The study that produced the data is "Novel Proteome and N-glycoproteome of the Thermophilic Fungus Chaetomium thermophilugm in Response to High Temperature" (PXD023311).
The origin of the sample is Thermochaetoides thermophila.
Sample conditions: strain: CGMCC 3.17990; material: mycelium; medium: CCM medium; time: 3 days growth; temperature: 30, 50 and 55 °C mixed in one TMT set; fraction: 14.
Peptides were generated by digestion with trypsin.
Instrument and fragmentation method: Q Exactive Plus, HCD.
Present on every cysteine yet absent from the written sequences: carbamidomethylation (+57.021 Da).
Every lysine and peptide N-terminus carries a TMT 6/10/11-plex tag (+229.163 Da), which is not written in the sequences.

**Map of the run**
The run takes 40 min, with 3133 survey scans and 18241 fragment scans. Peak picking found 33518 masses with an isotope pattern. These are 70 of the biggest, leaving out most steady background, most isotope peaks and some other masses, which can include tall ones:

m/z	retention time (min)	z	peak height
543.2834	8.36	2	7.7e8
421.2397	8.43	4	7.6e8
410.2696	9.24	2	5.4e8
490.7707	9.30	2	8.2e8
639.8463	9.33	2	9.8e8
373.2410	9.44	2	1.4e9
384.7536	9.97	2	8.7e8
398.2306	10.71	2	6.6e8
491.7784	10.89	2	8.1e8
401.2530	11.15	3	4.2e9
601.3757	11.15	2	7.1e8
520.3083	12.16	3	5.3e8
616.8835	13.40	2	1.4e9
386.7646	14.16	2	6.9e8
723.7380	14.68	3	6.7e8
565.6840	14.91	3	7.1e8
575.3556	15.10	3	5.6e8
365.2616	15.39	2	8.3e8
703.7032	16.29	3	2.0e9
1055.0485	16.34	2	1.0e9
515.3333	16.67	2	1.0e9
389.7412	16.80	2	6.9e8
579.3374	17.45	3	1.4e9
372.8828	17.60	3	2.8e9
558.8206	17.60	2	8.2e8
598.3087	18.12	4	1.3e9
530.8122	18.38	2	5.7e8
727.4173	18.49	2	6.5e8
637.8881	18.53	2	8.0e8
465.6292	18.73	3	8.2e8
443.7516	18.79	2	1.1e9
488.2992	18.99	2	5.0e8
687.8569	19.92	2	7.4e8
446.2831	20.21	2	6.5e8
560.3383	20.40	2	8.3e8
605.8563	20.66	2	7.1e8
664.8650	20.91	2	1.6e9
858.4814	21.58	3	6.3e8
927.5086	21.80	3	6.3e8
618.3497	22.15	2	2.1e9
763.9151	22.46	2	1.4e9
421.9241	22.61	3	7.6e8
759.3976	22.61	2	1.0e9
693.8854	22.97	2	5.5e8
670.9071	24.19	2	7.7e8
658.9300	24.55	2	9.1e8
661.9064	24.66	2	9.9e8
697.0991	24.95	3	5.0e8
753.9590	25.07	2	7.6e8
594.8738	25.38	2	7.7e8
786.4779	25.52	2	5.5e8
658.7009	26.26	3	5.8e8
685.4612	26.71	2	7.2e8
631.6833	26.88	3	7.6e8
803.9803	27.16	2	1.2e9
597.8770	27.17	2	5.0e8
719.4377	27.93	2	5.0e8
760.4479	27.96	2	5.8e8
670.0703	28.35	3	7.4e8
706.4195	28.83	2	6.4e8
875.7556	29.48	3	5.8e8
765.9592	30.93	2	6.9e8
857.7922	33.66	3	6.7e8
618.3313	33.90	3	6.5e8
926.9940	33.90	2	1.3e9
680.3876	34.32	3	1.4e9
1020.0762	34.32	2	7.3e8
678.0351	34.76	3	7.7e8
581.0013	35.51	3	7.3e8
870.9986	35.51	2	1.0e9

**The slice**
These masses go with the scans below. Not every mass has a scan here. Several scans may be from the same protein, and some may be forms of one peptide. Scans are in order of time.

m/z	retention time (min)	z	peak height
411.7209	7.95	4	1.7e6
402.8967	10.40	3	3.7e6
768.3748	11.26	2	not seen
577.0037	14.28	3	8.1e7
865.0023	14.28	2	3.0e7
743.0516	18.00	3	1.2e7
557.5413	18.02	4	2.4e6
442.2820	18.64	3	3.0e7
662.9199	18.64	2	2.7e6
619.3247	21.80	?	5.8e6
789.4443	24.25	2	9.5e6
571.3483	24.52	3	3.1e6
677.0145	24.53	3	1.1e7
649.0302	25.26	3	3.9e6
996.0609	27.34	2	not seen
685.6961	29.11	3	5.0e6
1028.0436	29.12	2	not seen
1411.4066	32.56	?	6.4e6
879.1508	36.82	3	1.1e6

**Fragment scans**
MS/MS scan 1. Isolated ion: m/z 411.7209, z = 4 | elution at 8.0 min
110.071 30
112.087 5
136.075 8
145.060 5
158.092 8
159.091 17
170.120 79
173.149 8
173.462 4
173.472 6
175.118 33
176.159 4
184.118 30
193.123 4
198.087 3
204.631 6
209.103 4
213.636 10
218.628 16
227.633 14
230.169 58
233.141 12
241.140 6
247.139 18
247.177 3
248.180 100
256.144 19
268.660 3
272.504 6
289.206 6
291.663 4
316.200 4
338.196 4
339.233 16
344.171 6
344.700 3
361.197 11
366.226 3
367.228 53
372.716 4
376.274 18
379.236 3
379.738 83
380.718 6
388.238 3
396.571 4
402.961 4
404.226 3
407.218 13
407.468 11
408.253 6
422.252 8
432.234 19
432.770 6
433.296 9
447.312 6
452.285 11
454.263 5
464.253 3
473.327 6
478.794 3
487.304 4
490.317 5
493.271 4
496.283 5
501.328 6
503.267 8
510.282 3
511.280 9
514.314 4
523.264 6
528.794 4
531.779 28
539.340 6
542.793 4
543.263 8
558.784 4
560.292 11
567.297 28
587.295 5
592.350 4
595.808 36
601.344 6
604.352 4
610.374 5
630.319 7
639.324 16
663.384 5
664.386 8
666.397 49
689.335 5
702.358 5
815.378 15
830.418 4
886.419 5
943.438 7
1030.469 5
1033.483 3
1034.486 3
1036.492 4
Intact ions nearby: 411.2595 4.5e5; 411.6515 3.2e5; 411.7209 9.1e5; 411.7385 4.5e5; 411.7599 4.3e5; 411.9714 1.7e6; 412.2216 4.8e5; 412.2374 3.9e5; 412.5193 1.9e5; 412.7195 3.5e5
Ions assigned:
Imm-H	110.071
Imm-R-NH3	112.087
y(1)-NH3	158.092
Imm-W	159.091
y(1)	175.118
b(1)++	184.118
b(2)-H2O++	218.628
b(2)++	227.633
whole tag	230.169
b(3)-H2O++	247.139
b(3)++	256.144
b(4)++	291.663
a(1)	339.233
b(1)	367.228
p-H2O++++	407.218
p-NH3++++	407.468
b(6)-H2O++	432.234
b(2)	454.263
b(3)-H2O	493.271
b(3)	511.280
y(7)-NH3++	523.264
y(7)++	531.779
y(8)-NH3++	558.784
y(8)++	567.297
y(9)-NH3++	587.295
y(9)++	595.808
y(10)-H2O++	630.319
y(10)++	639.324
Top candidate: HSGAIWREM(ox)RR
Match confidence: leaning

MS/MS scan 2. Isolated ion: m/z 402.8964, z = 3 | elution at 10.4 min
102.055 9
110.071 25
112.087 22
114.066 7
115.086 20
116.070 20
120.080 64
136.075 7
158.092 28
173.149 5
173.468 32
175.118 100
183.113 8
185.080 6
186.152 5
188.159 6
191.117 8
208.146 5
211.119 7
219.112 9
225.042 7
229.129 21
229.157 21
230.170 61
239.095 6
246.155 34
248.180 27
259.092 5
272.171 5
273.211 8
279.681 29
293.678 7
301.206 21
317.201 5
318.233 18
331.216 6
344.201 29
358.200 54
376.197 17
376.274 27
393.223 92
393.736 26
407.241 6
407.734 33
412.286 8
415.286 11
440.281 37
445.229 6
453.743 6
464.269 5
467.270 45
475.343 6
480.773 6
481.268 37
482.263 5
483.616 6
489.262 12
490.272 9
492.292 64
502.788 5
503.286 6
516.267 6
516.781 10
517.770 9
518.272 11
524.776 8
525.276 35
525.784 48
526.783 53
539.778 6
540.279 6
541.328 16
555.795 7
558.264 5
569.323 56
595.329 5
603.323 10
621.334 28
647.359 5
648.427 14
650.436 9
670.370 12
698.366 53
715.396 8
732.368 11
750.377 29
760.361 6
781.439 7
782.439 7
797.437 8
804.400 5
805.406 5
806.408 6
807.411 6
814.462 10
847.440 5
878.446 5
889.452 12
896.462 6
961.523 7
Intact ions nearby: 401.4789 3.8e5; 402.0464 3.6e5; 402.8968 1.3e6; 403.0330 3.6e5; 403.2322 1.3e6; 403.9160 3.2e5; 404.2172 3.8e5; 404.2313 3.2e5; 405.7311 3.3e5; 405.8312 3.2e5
Ions assigned:
Imm-E	102.055
Imm-R-NH3	112.087
Imm-F	120.080
y(1)-NH3	158.092
y(1)	175.118
internal-FA-CO	191.117
internal-FA	219.112
y(2)-NH3	229.129
b(2)++	229.157
whole tag	230.170
y(2)	246.155
internal-EE	259.092
a(1)	273.211
b(3)++	293.678
b(1)	301.206
b(4)++	358.200
y(3)-NH3	376.197
y(3)	393.223
b(5)++	407.734
b(2)-NH3	440.281
y(7)-NH3++	445.229
y(7)++	453.743
b(6)++	481.268
y(4)	492.292
b(7)++	516.781
b(3)-NH3	569.323
y(5)-H2O	603.323
y(5)	621.334
b(4)-NH3	698.366
b(4)	715.396
y(6)-H2O	732.368
y(6)	750.377
b(5)-NH3	797.437
b(5)	814.462
y(7)-NH3	889.452
b(6)	961.523
Top candidate: AREEVFAR
Match confidence: confident

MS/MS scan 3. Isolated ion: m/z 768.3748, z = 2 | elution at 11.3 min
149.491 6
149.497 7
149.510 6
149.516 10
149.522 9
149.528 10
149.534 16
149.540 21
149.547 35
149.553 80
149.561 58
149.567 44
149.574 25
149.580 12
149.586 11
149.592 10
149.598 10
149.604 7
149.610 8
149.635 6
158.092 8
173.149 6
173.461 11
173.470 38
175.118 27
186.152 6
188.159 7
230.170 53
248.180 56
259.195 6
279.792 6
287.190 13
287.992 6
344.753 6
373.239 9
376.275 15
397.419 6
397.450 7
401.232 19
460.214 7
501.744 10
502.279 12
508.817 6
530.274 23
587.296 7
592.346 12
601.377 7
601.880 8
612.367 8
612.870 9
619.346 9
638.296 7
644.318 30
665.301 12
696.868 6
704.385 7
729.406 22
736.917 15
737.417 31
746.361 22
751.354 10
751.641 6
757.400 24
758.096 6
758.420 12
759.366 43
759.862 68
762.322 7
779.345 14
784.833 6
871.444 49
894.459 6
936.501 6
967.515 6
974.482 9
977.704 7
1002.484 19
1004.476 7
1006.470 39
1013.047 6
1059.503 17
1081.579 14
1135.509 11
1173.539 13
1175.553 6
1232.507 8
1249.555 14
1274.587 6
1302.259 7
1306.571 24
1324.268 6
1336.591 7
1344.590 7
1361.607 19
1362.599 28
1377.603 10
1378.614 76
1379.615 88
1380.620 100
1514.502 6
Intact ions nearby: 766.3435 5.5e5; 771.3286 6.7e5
Ions assigned:
y(1)-NH3	158.092
y(1)	175.118
whole tag	230.170
a(1)	259.195
b(1)	287.190
a(2)	373.239
b(2)	401.232
y(4)-NH3	460.214
a(3)	502.279
b(3)	530.274
b(4)	587.296
b(5)	644.318
y(6)	665.301
a(6)	729.406
b(6)	757.400
p-H2O++	759.366
p-NH3++	759.862
y(7)-NH3	762.322
y(7)	779.345
b(7)	871.444
a(8)	974.482
b(8)	1002.484
y(10)	1006.470
b(9)	1059.503
y(11)	1135.509
b(10)	1173.539
y(12)	1249.555
b(11)	1274.587
b(12)-NH3	1344.590
Top candidate: GNEGGINMGNTSR
Match confidence: confident

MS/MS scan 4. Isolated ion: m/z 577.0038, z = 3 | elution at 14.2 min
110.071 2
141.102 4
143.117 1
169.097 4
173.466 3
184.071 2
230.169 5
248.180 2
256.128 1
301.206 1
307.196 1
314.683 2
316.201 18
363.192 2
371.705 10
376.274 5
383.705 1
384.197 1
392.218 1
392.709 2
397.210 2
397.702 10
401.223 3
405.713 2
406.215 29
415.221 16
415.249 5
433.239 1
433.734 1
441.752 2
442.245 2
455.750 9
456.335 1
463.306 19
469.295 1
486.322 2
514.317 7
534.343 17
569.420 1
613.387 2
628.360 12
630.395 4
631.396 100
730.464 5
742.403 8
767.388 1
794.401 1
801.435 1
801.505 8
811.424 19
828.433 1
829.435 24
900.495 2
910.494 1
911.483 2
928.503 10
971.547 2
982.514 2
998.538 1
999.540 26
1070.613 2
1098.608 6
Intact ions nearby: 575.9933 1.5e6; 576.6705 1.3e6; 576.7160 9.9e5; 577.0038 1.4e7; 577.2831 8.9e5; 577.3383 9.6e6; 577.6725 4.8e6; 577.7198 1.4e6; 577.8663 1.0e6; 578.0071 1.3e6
Ions assigned:
internal-PA-CO	141.102
internal-PA	169.097
whole tag	230.169
internal-PAS	256.128
b(1)	301.206
y(4)-H2O++	307.196
y(4)++	316.201
y(1)	376.274
b(2)	415.249
y(2)	463.306
a(3)	486.322
b(3)	514.317
y(3)	534.343
y(4)-H2O	613.387
b(4)	628.360
y(4)	631.396
y(5)	730.464
b(5)	742.403
a(6)	801.435
y(6)	801.505
b(6)-H2O	811.424
b(6)	829.435
b(7)-H2O	910.494
b(7)-NH3	911.483
b(7)	928.503
a(8)	971.547
b(8)-NH3	982.514
b(8)	999.540
a(9)	1070.613
b(9)	1098.608
Top candidate: ANVNNSVAVPASK
Match confidence: confident

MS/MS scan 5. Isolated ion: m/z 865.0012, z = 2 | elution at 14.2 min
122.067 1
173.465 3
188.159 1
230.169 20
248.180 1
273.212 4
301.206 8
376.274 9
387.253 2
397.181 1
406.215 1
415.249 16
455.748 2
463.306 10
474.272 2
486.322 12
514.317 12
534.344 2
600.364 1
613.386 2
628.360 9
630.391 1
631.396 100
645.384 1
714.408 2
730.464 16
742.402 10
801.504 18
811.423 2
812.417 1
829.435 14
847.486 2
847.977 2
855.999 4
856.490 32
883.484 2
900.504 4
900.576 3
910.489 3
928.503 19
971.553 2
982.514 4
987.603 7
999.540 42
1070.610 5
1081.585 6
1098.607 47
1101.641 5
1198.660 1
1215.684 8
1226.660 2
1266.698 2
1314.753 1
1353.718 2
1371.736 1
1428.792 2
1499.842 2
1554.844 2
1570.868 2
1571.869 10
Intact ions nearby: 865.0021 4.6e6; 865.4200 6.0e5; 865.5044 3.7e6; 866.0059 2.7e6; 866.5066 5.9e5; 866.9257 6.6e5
The same neutral mass as scan 4, in a different charge state and at about the same time. Recurring here: that scan's b(8), b(9), y(1), y(2), y(3), y(4), y(5) and y(6).
Ions assigned:
whole tag	230.169
a(1)	273.212
b(1)	301.206
y(1)	376.274
a(2)	387.253
b(2)	415.249
y(2)	463.306
a(3)	486.322
b(3)	514.317
y(3)	534.344
a(4)	600.364
y(4)-H2O	613.386
b(4)	628.360
y(4)	631.396
a(5)	714.408
y(5)	730.464
b(5)	742.402
y(6)	801.504
b(6)-H2O	811.423
b(6)	829.435
p-H2O++	855.999
p-NH3++	856.490
a(7)	900.504
y(7)	900.576
b(7)-H2O	910.489
b(7)	928.503
b(8)-NH3	982.514
y(8)	987.603
b(8)	999.540
a(9)	1070.610
b(9)-NH3	1081.585
b(9)	1098.607
y(9)	1101.641
y(10)-NH3	1198.660
y(10)	1215.684
b(11)	1266.698
y(11)	1314.753
b(12)	1353.718
y(12)	1428.792
Top candidate: ANVNNSVAVPASK
Match confidence: confident

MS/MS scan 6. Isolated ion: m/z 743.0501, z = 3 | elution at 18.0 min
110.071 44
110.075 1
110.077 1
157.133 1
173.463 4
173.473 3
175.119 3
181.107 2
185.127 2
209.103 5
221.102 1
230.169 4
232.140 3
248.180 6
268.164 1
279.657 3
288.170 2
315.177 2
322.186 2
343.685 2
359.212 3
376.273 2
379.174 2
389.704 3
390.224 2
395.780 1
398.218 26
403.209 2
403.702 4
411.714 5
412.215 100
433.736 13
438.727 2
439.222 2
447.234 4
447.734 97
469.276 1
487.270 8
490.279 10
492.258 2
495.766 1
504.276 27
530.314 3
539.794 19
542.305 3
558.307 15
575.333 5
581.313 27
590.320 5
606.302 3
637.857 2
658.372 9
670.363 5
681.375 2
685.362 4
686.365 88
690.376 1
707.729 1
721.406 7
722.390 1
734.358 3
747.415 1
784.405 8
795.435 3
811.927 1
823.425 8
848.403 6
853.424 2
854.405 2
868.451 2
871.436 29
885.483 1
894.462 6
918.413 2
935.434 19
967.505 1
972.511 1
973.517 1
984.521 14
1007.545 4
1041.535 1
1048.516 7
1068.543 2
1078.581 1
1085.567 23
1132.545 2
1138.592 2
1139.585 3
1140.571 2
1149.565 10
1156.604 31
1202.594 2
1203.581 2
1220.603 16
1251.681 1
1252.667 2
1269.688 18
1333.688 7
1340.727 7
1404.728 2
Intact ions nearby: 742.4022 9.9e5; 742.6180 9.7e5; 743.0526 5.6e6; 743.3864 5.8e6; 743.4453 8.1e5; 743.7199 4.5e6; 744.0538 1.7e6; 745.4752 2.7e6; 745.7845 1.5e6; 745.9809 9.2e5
Ions assigned:
Imm-H	110.071
internal-AI-CO	157.133
y(1)	175.119
internal-HA-CO	181.107
internal-AI	185.127
internal-HA	209.103
whole tag	230.169
y(2)	232.140
y(3)-CH4SO	315.177
internal-HAI	322.186
b(1)	359.212
y(3)	379.174
b(5)-H2O++	403.209
b(5)-NH3++	403.702
b(5)++	412.215
b(6)-H2O++	438.727
b(6)-NH3++	439.222
b(6)++	447.734
b(2)	487.270
y(4)	492.258
b(7)-NH3++	495.766
b(7)++	504.276
a(3)	530.314
b(8)++	539.794
y(5)-CH4SO	542.305
b(3)	558.307
b(9)-H2O++	581.313
b(9)++	590.320
y(5)	606.302
b(10)-H2O++	637.857
a(4)	658.372
y(6)-CH4SO	670.363
b(11)-H2O++	681.375
b(4)	686.365
b(11)++	690.376
y(6)	734.358
y(7)-CH4SO	784.405
b(5)	823.425
y(7)	848.403
b(14)++	868.451
y(8)-CH4SO	871.436
b(6)	894.462
y(8)-NH3	918.413
y(8)	935.434
y(9)-CH4SO	984.521
b(7)	1007.545
y(9)	1048.516
b(8)	1078.581
y(10)-CH4SO	1085.567
y(10)-NH3	1132.545
y(10)	1149.565
y(11)-CH4SO	1156.604
y(11)-H2O	1202.594
y(11)-NH3	1203.581
y(11)	1220.603
y(12)-CH4SO	1269.688
y(12)	1333.688
y(13)-CH4SO	1340.727
y(13)	1404.728
Top candidate: EQAQHAIATLSNQNLM(ox)GR
Match confidence: confident

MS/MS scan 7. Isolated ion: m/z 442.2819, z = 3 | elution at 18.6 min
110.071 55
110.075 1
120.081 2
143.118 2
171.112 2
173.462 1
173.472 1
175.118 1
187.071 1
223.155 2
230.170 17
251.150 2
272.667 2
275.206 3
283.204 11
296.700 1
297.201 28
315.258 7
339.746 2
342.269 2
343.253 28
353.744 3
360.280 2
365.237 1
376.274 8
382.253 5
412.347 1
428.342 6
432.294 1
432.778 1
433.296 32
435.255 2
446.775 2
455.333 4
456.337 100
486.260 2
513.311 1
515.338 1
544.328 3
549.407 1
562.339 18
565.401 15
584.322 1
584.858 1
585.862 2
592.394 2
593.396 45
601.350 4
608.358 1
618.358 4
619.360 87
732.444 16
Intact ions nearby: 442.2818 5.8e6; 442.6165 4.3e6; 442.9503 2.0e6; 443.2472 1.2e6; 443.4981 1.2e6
Ions assigned:
Imm-H	110.071
internal-LG-CO	143.118
internal-LG	171.112
internal-GE	187.071
internal-LH-CO	223.155
whole tag	230.170
internal-LH	251.150
y(3)-H2O++	272.667
b(3)++	297.201
a(1)	315.258
b(1)	343.253
b(4)++	353.744
y(1)	376.274
b(5)++	382.253
a(2)	428.342
y(2)	433.296
y(6)++	435.255
b(6)++	446.775
b(2)	456.337
y(3)-H2O	544.328
y(3)	562.339
a(3)	565.401
b(3)	593.396
y(4)-H2O	601.350
y(4)	619.360
y(5)	732.444
Top candidate: ILHLGEGK
Match confidence: confident

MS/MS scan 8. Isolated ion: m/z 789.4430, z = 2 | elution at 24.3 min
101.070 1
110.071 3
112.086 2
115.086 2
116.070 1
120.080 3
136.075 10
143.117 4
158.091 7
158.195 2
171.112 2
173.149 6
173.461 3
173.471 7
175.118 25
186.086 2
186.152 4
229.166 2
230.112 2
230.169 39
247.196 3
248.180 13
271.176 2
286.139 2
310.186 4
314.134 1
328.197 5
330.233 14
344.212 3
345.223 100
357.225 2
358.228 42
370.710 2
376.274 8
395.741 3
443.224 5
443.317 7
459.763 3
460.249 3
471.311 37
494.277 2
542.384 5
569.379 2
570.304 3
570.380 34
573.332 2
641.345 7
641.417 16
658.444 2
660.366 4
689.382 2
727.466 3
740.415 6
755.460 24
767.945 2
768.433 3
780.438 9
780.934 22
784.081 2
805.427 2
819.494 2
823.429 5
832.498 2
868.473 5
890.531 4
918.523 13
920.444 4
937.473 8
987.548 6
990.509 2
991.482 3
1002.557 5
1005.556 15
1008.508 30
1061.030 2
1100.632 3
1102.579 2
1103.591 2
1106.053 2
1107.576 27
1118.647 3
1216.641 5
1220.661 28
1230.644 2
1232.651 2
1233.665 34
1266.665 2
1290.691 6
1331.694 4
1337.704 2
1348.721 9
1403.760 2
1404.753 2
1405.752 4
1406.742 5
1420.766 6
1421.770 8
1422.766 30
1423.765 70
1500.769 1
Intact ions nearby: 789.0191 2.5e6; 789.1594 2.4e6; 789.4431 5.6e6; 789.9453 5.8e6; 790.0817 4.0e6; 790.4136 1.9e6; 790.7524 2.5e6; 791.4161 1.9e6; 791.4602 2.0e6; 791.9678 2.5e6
Ions assigned:
Imm-Q	101.070
Imm-R-NH3	112.086
Imm-Y	136.075
internal-VA-CO	143.117
y(1)-NH3	158.091
internal-VA	171.112
y(1)	175.118
internal-AN	186.086
whole tag	230.169
y(2)-NH3	271.176
internal-IDG	286.139
y(3)-NH3	328.197
a(1)	330.233
y(3)	345.223
b(1)	358.228
y(4)-NH3	443.224
a(2)	443.317
y(4)	460.249
b(2)	471.311
a(3)	542.384
b(3)	570.380
y(5)	573.332
b(4)	641.417
y(6)	660.366
a(5)	727.466
b(5)	755.460
p-H2O++	780.438
p-NH3++	780.934
y(7)	823.429
a(6)	890.531
b(6)	918.523
y(8)-NH3	920.444
y(8)	937.473
b(7)-H2O	987.548
y(9)-NH3	991.482
b(7)	1005.556
y(9)	1008.508
b(8)-H2O	1100.632
y(10)	1107.576
b(8)	1118.647
b(9)-NH3	1216.641
y(11)	1220.661
b(9)	1233.665
b(10)	1290.691
b(11)	1403.760
b(11) 13C	1404.753
Top candidate: QLVANYSIDGLR
Match confidence: confident

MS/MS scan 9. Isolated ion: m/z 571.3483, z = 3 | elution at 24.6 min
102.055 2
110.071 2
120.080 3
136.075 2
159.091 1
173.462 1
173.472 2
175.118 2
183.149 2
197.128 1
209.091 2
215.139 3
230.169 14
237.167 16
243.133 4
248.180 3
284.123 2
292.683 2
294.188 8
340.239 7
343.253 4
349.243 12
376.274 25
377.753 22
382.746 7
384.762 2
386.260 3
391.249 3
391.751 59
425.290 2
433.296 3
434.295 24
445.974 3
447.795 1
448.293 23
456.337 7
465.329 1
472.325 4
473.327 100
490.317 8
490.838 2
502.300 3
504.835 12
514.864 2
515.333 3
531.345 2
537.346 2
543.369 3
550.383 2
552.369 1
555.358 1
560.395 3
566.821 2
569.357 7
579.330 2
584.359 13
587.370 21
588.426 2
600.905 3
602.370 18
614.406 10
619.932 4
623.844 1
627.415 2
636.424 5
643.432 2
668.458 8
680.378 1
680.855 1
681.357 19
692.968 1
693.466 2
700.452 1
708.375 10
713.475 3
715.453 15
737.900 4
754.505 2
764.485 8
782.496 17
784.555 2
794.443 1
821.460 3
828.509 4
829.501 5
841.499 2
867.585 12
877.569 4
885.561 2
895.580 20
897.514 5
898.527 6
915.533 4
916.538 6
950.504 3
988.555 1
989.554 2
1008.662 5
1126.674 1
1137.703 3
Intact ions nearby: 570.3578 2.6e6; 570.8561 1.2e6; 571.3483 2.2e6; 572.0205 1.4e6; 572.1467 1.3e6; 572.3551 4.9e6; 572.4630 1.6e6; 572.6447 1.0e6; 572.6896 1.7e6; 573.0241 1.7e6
Ions assigned:
whole tag	230.169
y(4)++	294.188
b(1)	343.253
y(1)	376.274
y(2)	433.296
y(3)	490.317
b(3)	515.333
y(4)-H2O	569.357
y(4)	587.370
b(4)	614.406
y(5)	700.452
b(5)	713.475
b(7)-H2O	897.514
b(7)	915.533
Top candidate: LTAVVDSPIPGGK
Match confidence: fairly confident
Likely interfering peptide: TFTEIEPPKPVIVK, charge 4, m/z 572.11; its peaks: b(3) 579.330, y(3) 588.426, b(4) 708.375, b(5) 821.460, b(6) 950.504

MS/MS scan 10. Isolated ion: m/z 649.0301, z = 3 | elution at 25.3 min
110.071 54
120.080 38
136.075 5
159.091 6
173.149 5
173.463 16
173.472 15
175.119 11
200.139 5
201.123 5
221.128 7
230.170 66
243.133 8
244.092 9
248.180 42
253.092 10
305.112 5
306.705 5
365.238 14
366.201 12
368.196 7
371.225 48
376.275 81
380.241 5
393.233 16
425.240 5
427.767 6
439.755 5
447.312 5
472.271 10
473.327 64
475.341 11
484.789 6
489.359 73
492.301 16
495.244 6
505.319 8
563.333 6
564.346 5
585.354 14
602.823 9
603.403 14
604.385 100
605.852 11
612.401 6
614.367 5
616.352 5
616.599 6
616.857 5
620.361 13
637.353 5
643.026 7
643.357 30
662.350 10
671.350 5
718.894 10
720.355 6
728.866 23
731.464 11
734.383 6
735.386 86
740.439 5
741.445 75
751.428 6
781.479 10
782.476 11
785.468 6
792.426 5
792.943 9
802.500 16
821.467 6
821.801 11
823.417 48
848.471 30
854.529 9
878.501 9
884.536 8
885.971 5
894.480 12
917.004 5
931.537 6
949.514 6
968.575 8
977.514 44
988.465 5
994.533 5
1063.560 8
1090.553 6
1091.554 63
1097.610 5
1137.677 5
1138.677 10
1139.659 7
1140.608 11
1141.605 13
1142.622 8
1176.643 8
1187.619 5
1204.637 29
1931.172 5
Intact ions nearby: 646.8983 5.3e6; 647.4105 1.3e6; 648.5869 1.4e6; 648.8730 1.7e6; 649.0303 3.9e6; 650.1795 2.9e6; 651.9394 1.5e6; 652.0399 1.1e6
Ions assigned:
Imm-H	110.071
Imm-Y	136.075
whole tag	230.170
internal-LE	243.133
internal-QD	244.092
internal-HD	253.092
a(1)	365.238
y(4)++	371.225
y(1)	376.275
b(1)	393.233
y(5)++	427.767
y(6)++	484.789
y(2)	489.359
b(2)	492.301
y(3)	604.385
y(8)++	605.852
b(3)	620.361
p-H2O+++	643.026
p-NH3+++	643.357
b(9)-H2O++	662.350
b(9)++	671.350
b(10)-NH3++	720.355
b(10)++	728.866
b(4)	735.386
y(4)	741.445
b(5)	848.471
y(5)	854.529
a(6)	949.514
y(6)	968.575
b(6)	977.514
a(7)	1063.560
b(7)	1091.554
y(7)	1097.610
a(8)	1176.643
b(8)-NH3	1187.619
b(8)	1204.637
Top candidate: YVQDLENLHDLK
Match confidence: confident

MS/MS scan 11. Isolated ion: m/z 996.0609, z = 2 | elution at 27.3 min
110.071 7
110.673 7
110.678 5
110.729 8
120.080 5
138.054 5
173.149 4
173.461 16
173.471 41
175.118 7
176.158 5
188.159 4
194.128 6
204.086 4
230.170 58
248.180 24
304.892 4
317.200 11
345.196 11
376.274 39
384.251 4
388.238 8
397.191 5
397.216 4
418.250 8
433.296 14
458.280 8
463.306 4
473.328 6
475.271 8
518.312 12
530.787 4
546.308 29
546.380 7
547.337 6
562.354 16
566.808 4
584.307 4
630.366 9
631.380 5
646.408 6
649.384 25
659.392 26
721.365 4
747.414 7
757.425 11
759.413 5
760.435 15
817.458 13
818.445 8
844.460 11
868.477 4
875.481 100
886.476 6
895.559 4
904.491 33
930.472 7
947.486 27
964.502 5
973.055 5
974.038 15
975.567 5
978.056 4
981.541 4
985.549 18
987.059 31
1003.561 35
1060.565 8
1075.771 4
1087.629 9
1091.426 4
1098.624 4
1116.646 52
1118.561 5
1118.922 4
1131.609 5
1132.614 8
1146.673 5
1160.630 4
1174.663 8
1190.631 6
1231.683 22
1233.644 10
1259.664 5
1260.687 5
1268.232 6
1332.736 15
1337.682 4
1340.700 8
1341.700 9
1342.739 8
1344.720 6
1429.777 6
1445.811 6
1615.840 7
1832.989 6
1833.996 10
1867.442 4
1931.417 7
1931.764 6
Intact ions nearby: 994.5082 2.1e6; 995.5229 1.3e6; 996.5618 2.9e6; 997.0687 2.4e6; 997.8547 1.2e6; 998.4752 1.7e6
Ions assigned:
whole tag	230.170
b(1)	317.200
y(1)	376.274
b(2)	418.250
b(3)	475.271
a(4)	518.312
b(4)	546.308
y(2)	562.354
y(3)-H2O	631.380
y(3)	649.384
b(5)	659.392
b(6)	760.435
b(7)	817.458
y(5)	875.481
b(8)-H2O	886.476
b(8)	904.491
a(9)	975.567
b(9)-H2O	985.549
p-H2O++	987.059
b(9)	1003.561
y(7)	1087.629
b(10)-H2O	1098.624
b(10)	1116.646
y(8)	1174.663
y(9)	1231.683
y(10)	1332.736
b(12)	1342.739
b(13)	1429.777
y(11)	1445.811
b(14)	1615.840
Top candidate: STGALTGSVLPESWK
Match confidence: confident

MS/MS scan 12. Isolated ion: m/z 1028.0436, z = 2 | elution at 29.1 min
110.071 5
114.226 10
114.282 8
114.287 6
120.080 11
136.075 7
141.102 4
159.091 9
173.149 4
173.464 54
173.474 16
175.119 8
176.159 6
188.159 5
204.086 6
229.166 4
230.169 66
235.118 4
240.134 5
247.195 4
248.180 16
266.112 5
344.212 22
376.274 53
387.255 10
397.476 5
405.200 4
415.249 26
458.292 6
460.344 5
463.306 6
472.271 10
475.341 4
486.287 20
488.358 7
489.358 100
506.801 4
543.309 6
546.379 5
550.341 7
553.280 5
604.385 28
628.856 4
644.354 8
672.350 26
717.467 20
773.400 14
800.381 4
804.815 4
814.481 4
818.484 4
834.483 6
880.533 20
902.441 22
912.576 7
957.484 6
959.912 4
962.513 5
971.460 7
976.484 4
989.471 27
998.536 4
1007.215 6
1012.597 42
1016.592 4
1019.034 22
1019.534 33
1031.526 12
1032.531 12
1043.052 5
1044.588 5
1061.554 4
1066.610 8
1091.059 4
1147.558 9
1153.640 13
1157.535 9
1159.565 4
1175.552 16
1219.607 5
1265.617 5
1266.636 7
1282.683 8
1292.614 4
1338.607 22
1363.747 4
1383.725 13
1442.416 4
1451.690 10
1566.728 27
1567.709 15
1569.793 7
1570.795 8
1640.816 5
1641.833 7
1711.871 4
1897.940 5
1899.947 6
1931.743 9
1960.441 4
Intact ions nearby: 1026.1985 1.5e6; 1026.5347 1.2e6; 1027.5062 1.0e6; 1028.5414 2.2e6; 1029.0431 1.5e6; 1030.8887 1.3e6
Ions assigned:
Imm-Y	136.075
Imm-W	159.091
whole tag	230.169
b(1)	344.212
y(1)	376.274
a(2)	387.255
b(2)	415.249
a(3)	458.292
b(3)	486.287
y(2)	489.358
b(4)	543.309
y(3)	604.385
a(5)	644.354
b(5)	672.350
y(4)	717.467
b(6)	773.400
y(5)	880.533
b(7)	902.441
b(8)-H2O	971.460
b(8)	989.471
p-H2O++	1019.034
p-NH3++	1019.534
y(6)	1066.610
a(9)	1147.558
y(7)	1153.640
b(9)-H2O	1157.535
b(9)	1175.552
y(8)	1282.683
b(10)	1338.607
y(9)	1383.725
b(11)	1451.690
b(12)	1566.728
y(11)	1569.793
y(11) 13C	1570.795
y(12)	1640.816
y(12) 13C	1641.833
y(13)	1711.871
Top candidate: NAAGETESWYIDLK
Match confidence: confident

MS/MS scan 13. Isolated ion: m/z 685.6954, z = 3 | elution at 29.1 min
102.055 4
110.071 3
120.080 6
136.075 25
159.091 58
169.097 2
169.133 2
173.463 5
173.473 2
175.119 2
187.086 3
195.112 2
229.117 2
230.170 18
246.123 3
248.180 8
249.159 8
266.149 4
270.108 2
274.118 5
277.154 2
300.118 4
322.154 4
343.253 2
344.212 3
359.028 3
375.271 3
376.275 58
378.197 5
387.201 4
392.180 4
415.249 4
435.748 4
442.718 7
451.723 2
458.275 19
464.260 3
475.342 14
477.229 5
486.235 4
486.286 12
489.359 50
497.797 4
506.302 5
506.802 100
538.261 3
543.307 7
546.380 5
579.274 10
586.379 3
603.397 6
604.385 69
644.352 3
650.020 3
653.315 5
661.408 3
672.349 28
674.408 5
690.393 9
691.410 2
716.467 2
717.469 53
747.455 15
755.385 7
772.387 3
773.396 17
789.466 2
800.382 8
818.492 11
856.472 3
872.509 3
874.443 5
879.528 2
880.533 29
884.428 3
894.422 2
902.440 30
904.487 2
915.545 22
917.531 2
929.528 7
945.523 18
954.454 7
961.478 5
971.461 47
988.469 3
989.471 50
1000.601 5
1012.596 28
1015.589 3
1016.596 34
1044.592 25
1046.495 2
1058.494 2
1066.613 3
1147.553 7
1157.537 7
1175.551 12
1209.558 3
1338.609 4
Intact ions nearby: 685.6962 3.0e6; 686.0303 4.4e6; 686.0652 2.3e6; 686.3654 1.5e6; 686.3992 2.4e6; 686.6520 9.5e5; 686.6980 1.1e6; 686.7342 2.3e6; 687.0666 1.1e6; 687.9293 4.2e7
The same neutral mass as scan 12, at another charge and at about the same time. Shared peaks include scan 12's b(9), b(10), y(1), y(2), y(3), y(4), y(5) and y(6).
Ions assigned:
Imm-E	102.055
Imm-Y	136.075
Imm-W	159.091
internal-ID	229.117
whole tag	230.170
internal-SW-CO	246.123
internal-YI-CO	249.159
internal-SW	274.118
internal-YI	277.154
b(1)	344.212
y(1)	376.275
internal-YID	392.180
b(2)	415.249
b(3)	486.286
y(2)	489.359
b(4)	543.307
y(3)-H2O	586.379
y(3)	604.385
a(5)	644.352
b(5)	672.349
y(4)	717.469
b(6)-H2O	755.385
b(6)	773.396
a(7)	874.443
y(5)	880.533
b(7)-H2O	884.428
b(7)	902.440
a(8)	961.478
b(8)-H2O	971.461
b(8)	989.471
y(6)	1066.613
a(9)	1147.553
b(9)-H2O	1157.537
b(9)	1175.551
b(10)	1338.609
Top candidate: NAAGETESWYIDLK
Match confidence: confident

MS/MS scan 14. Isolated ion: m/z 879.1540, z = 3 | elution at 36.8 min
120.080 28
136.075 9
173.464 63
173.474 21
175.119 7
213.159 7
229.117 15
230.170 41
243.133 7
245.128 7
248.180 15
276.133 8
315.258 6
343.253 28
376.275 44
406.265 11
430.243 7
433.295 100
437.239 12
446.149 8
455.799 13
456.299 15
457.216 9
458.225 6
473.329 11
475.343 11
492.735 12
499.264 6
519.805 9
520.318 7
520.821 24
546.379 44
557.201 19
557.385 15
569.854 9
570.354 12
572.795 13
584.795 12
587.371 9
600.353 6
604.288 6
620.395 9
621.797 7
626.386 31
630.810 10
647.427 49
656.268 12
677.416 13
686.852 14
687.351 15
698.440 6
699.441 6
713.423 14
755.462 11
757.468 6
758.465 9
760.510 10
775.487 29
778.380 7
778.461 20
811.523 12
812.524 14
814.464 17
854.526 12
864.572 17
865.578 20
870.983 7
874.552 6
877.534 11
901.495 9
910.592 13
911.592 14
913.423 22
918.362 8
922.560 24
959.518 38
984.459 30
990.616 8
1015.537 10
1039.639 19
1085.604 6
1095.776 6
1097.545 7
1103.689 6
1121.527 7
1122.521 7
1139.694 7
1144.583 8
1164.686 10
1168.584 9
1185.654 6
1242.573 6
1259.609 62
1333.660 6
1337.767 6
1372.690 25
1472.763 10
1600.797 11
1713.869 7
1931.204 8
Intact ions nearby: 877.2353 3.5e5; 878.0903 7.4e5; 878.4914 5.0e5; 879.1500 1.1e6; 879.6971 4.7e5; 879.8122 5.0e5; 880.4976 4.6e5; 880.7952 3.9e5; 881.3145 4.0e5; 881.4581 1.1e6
Ions assigned:
Imm-F	120.080
whole tag	230.170
a(1)	315.258
b(1)	343.253
y(1)	376.275
y(2)	433.295
internal-SNED	446.149
y(3)	546.379
b(3)	626.386
y(4)	647.427
b(4)	713.423
y(5)-H2O	757.468
y(5)-NH3	758.465
y(5)	775.487
b(5)	814.464
b(6)	901.495
y(6)	922.560
b(7)	1015.537
b(8)	1144.583
y(8)	1164.686
b(9)-NH3	1242.573
b(9)	1259.609
b(10)	1372.690
b(12)	1600.797
b(13)	1713.869
Top candidate: LPWSTSNEDLVELFQTIGK
Match confidence: fairly confident

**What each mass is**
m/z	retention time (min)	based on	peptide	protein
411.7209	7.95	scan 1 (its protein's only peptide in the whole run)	HSGAIWREM(ox)RR (uncertain)	Pentatricopeptide repeat-containing protein (G0SDJ7), if the peptide is right (rests on one peptide)
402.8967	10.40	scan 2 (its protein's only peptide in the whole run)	AREEVFAR	Clathrin light chain (G0SGW5) (rests on one peptide)
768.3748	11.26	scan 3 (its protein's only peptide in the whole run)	GNEGGINMGNTSR	JmjC domain-containing protein (G0S3S2) (rests on one peptide)
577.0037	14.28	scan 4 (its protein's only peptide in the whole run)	ANVNNSVAVPASK	Uncharacterized protein (G0RYT1) (rests on one peptide)
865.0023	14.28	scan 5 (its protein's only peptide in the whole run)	ANVNNSVAVPASK	Uncharacterized protein (G0RYT1) (rests on one peptide)
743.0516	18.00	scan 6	EQAQHAIATLSNQNLM(ox)GR	RRM domain-containing protein (G0SB16)
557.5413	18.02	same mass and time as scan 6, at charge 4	EQAQHAIATLSNQNLM(ox)GR	RRM domain-containing protein (G0SB16)
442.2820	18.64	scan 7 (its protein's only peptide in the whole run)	ILHLGEGK	FAD-binding domain-containing protein (G0S5K6) (rests on one peptide)
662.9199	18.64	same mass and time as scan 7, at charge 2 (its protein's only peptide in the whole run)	ILHLGEGK	FAD-binding domain-containing protein (G0S5K6) (rests on one peptide)
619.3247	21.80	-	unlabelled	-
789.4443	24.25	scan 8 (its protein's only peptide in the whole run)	QLVANYSIDGLR	alpha-amylase (G0S3D9) (rests on one peptide)
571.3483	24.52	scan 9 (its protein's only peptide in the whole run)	LTAVVDSPIPGGK	lytic cellulose monooxygenase (C4-dehydrogenating) (G0S4L0) (rests on one peptide)
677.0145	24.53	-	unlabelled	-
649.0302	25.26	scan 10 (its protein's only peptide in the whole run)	YVQDLENLHDLK	Uncharacterized protein (G0S360) (rests on one peptide)
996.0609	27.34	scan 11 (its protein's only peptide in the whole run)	STGALTGSVLPESWK	Derlin (G0SGJ4) (rests on one peptide)
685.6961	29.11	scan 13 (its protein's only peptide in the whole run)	NAAGETESWYIDLK	Putative lipid transfer protein (G0SDP8) (rests on one peptide)
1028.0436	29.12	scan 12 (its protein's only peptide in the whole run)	NAAGETESWYIDLK	Putative lipid transfer protein (G0SDP8) (rests on one peptide)
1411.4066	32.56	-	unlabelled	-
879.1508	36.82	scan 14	LPWSTSNEDLVELFQTIGK	RRM domain-containing protein (G0SB16)

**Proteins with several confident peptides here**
- Scans 6 and 14: 2 peptides of RRM domain-containing protein (CTHT_0048550, G0SB16, Chaetomium thermophilum). These scans cover residues 298-315 and 520-538 of its 614 residues.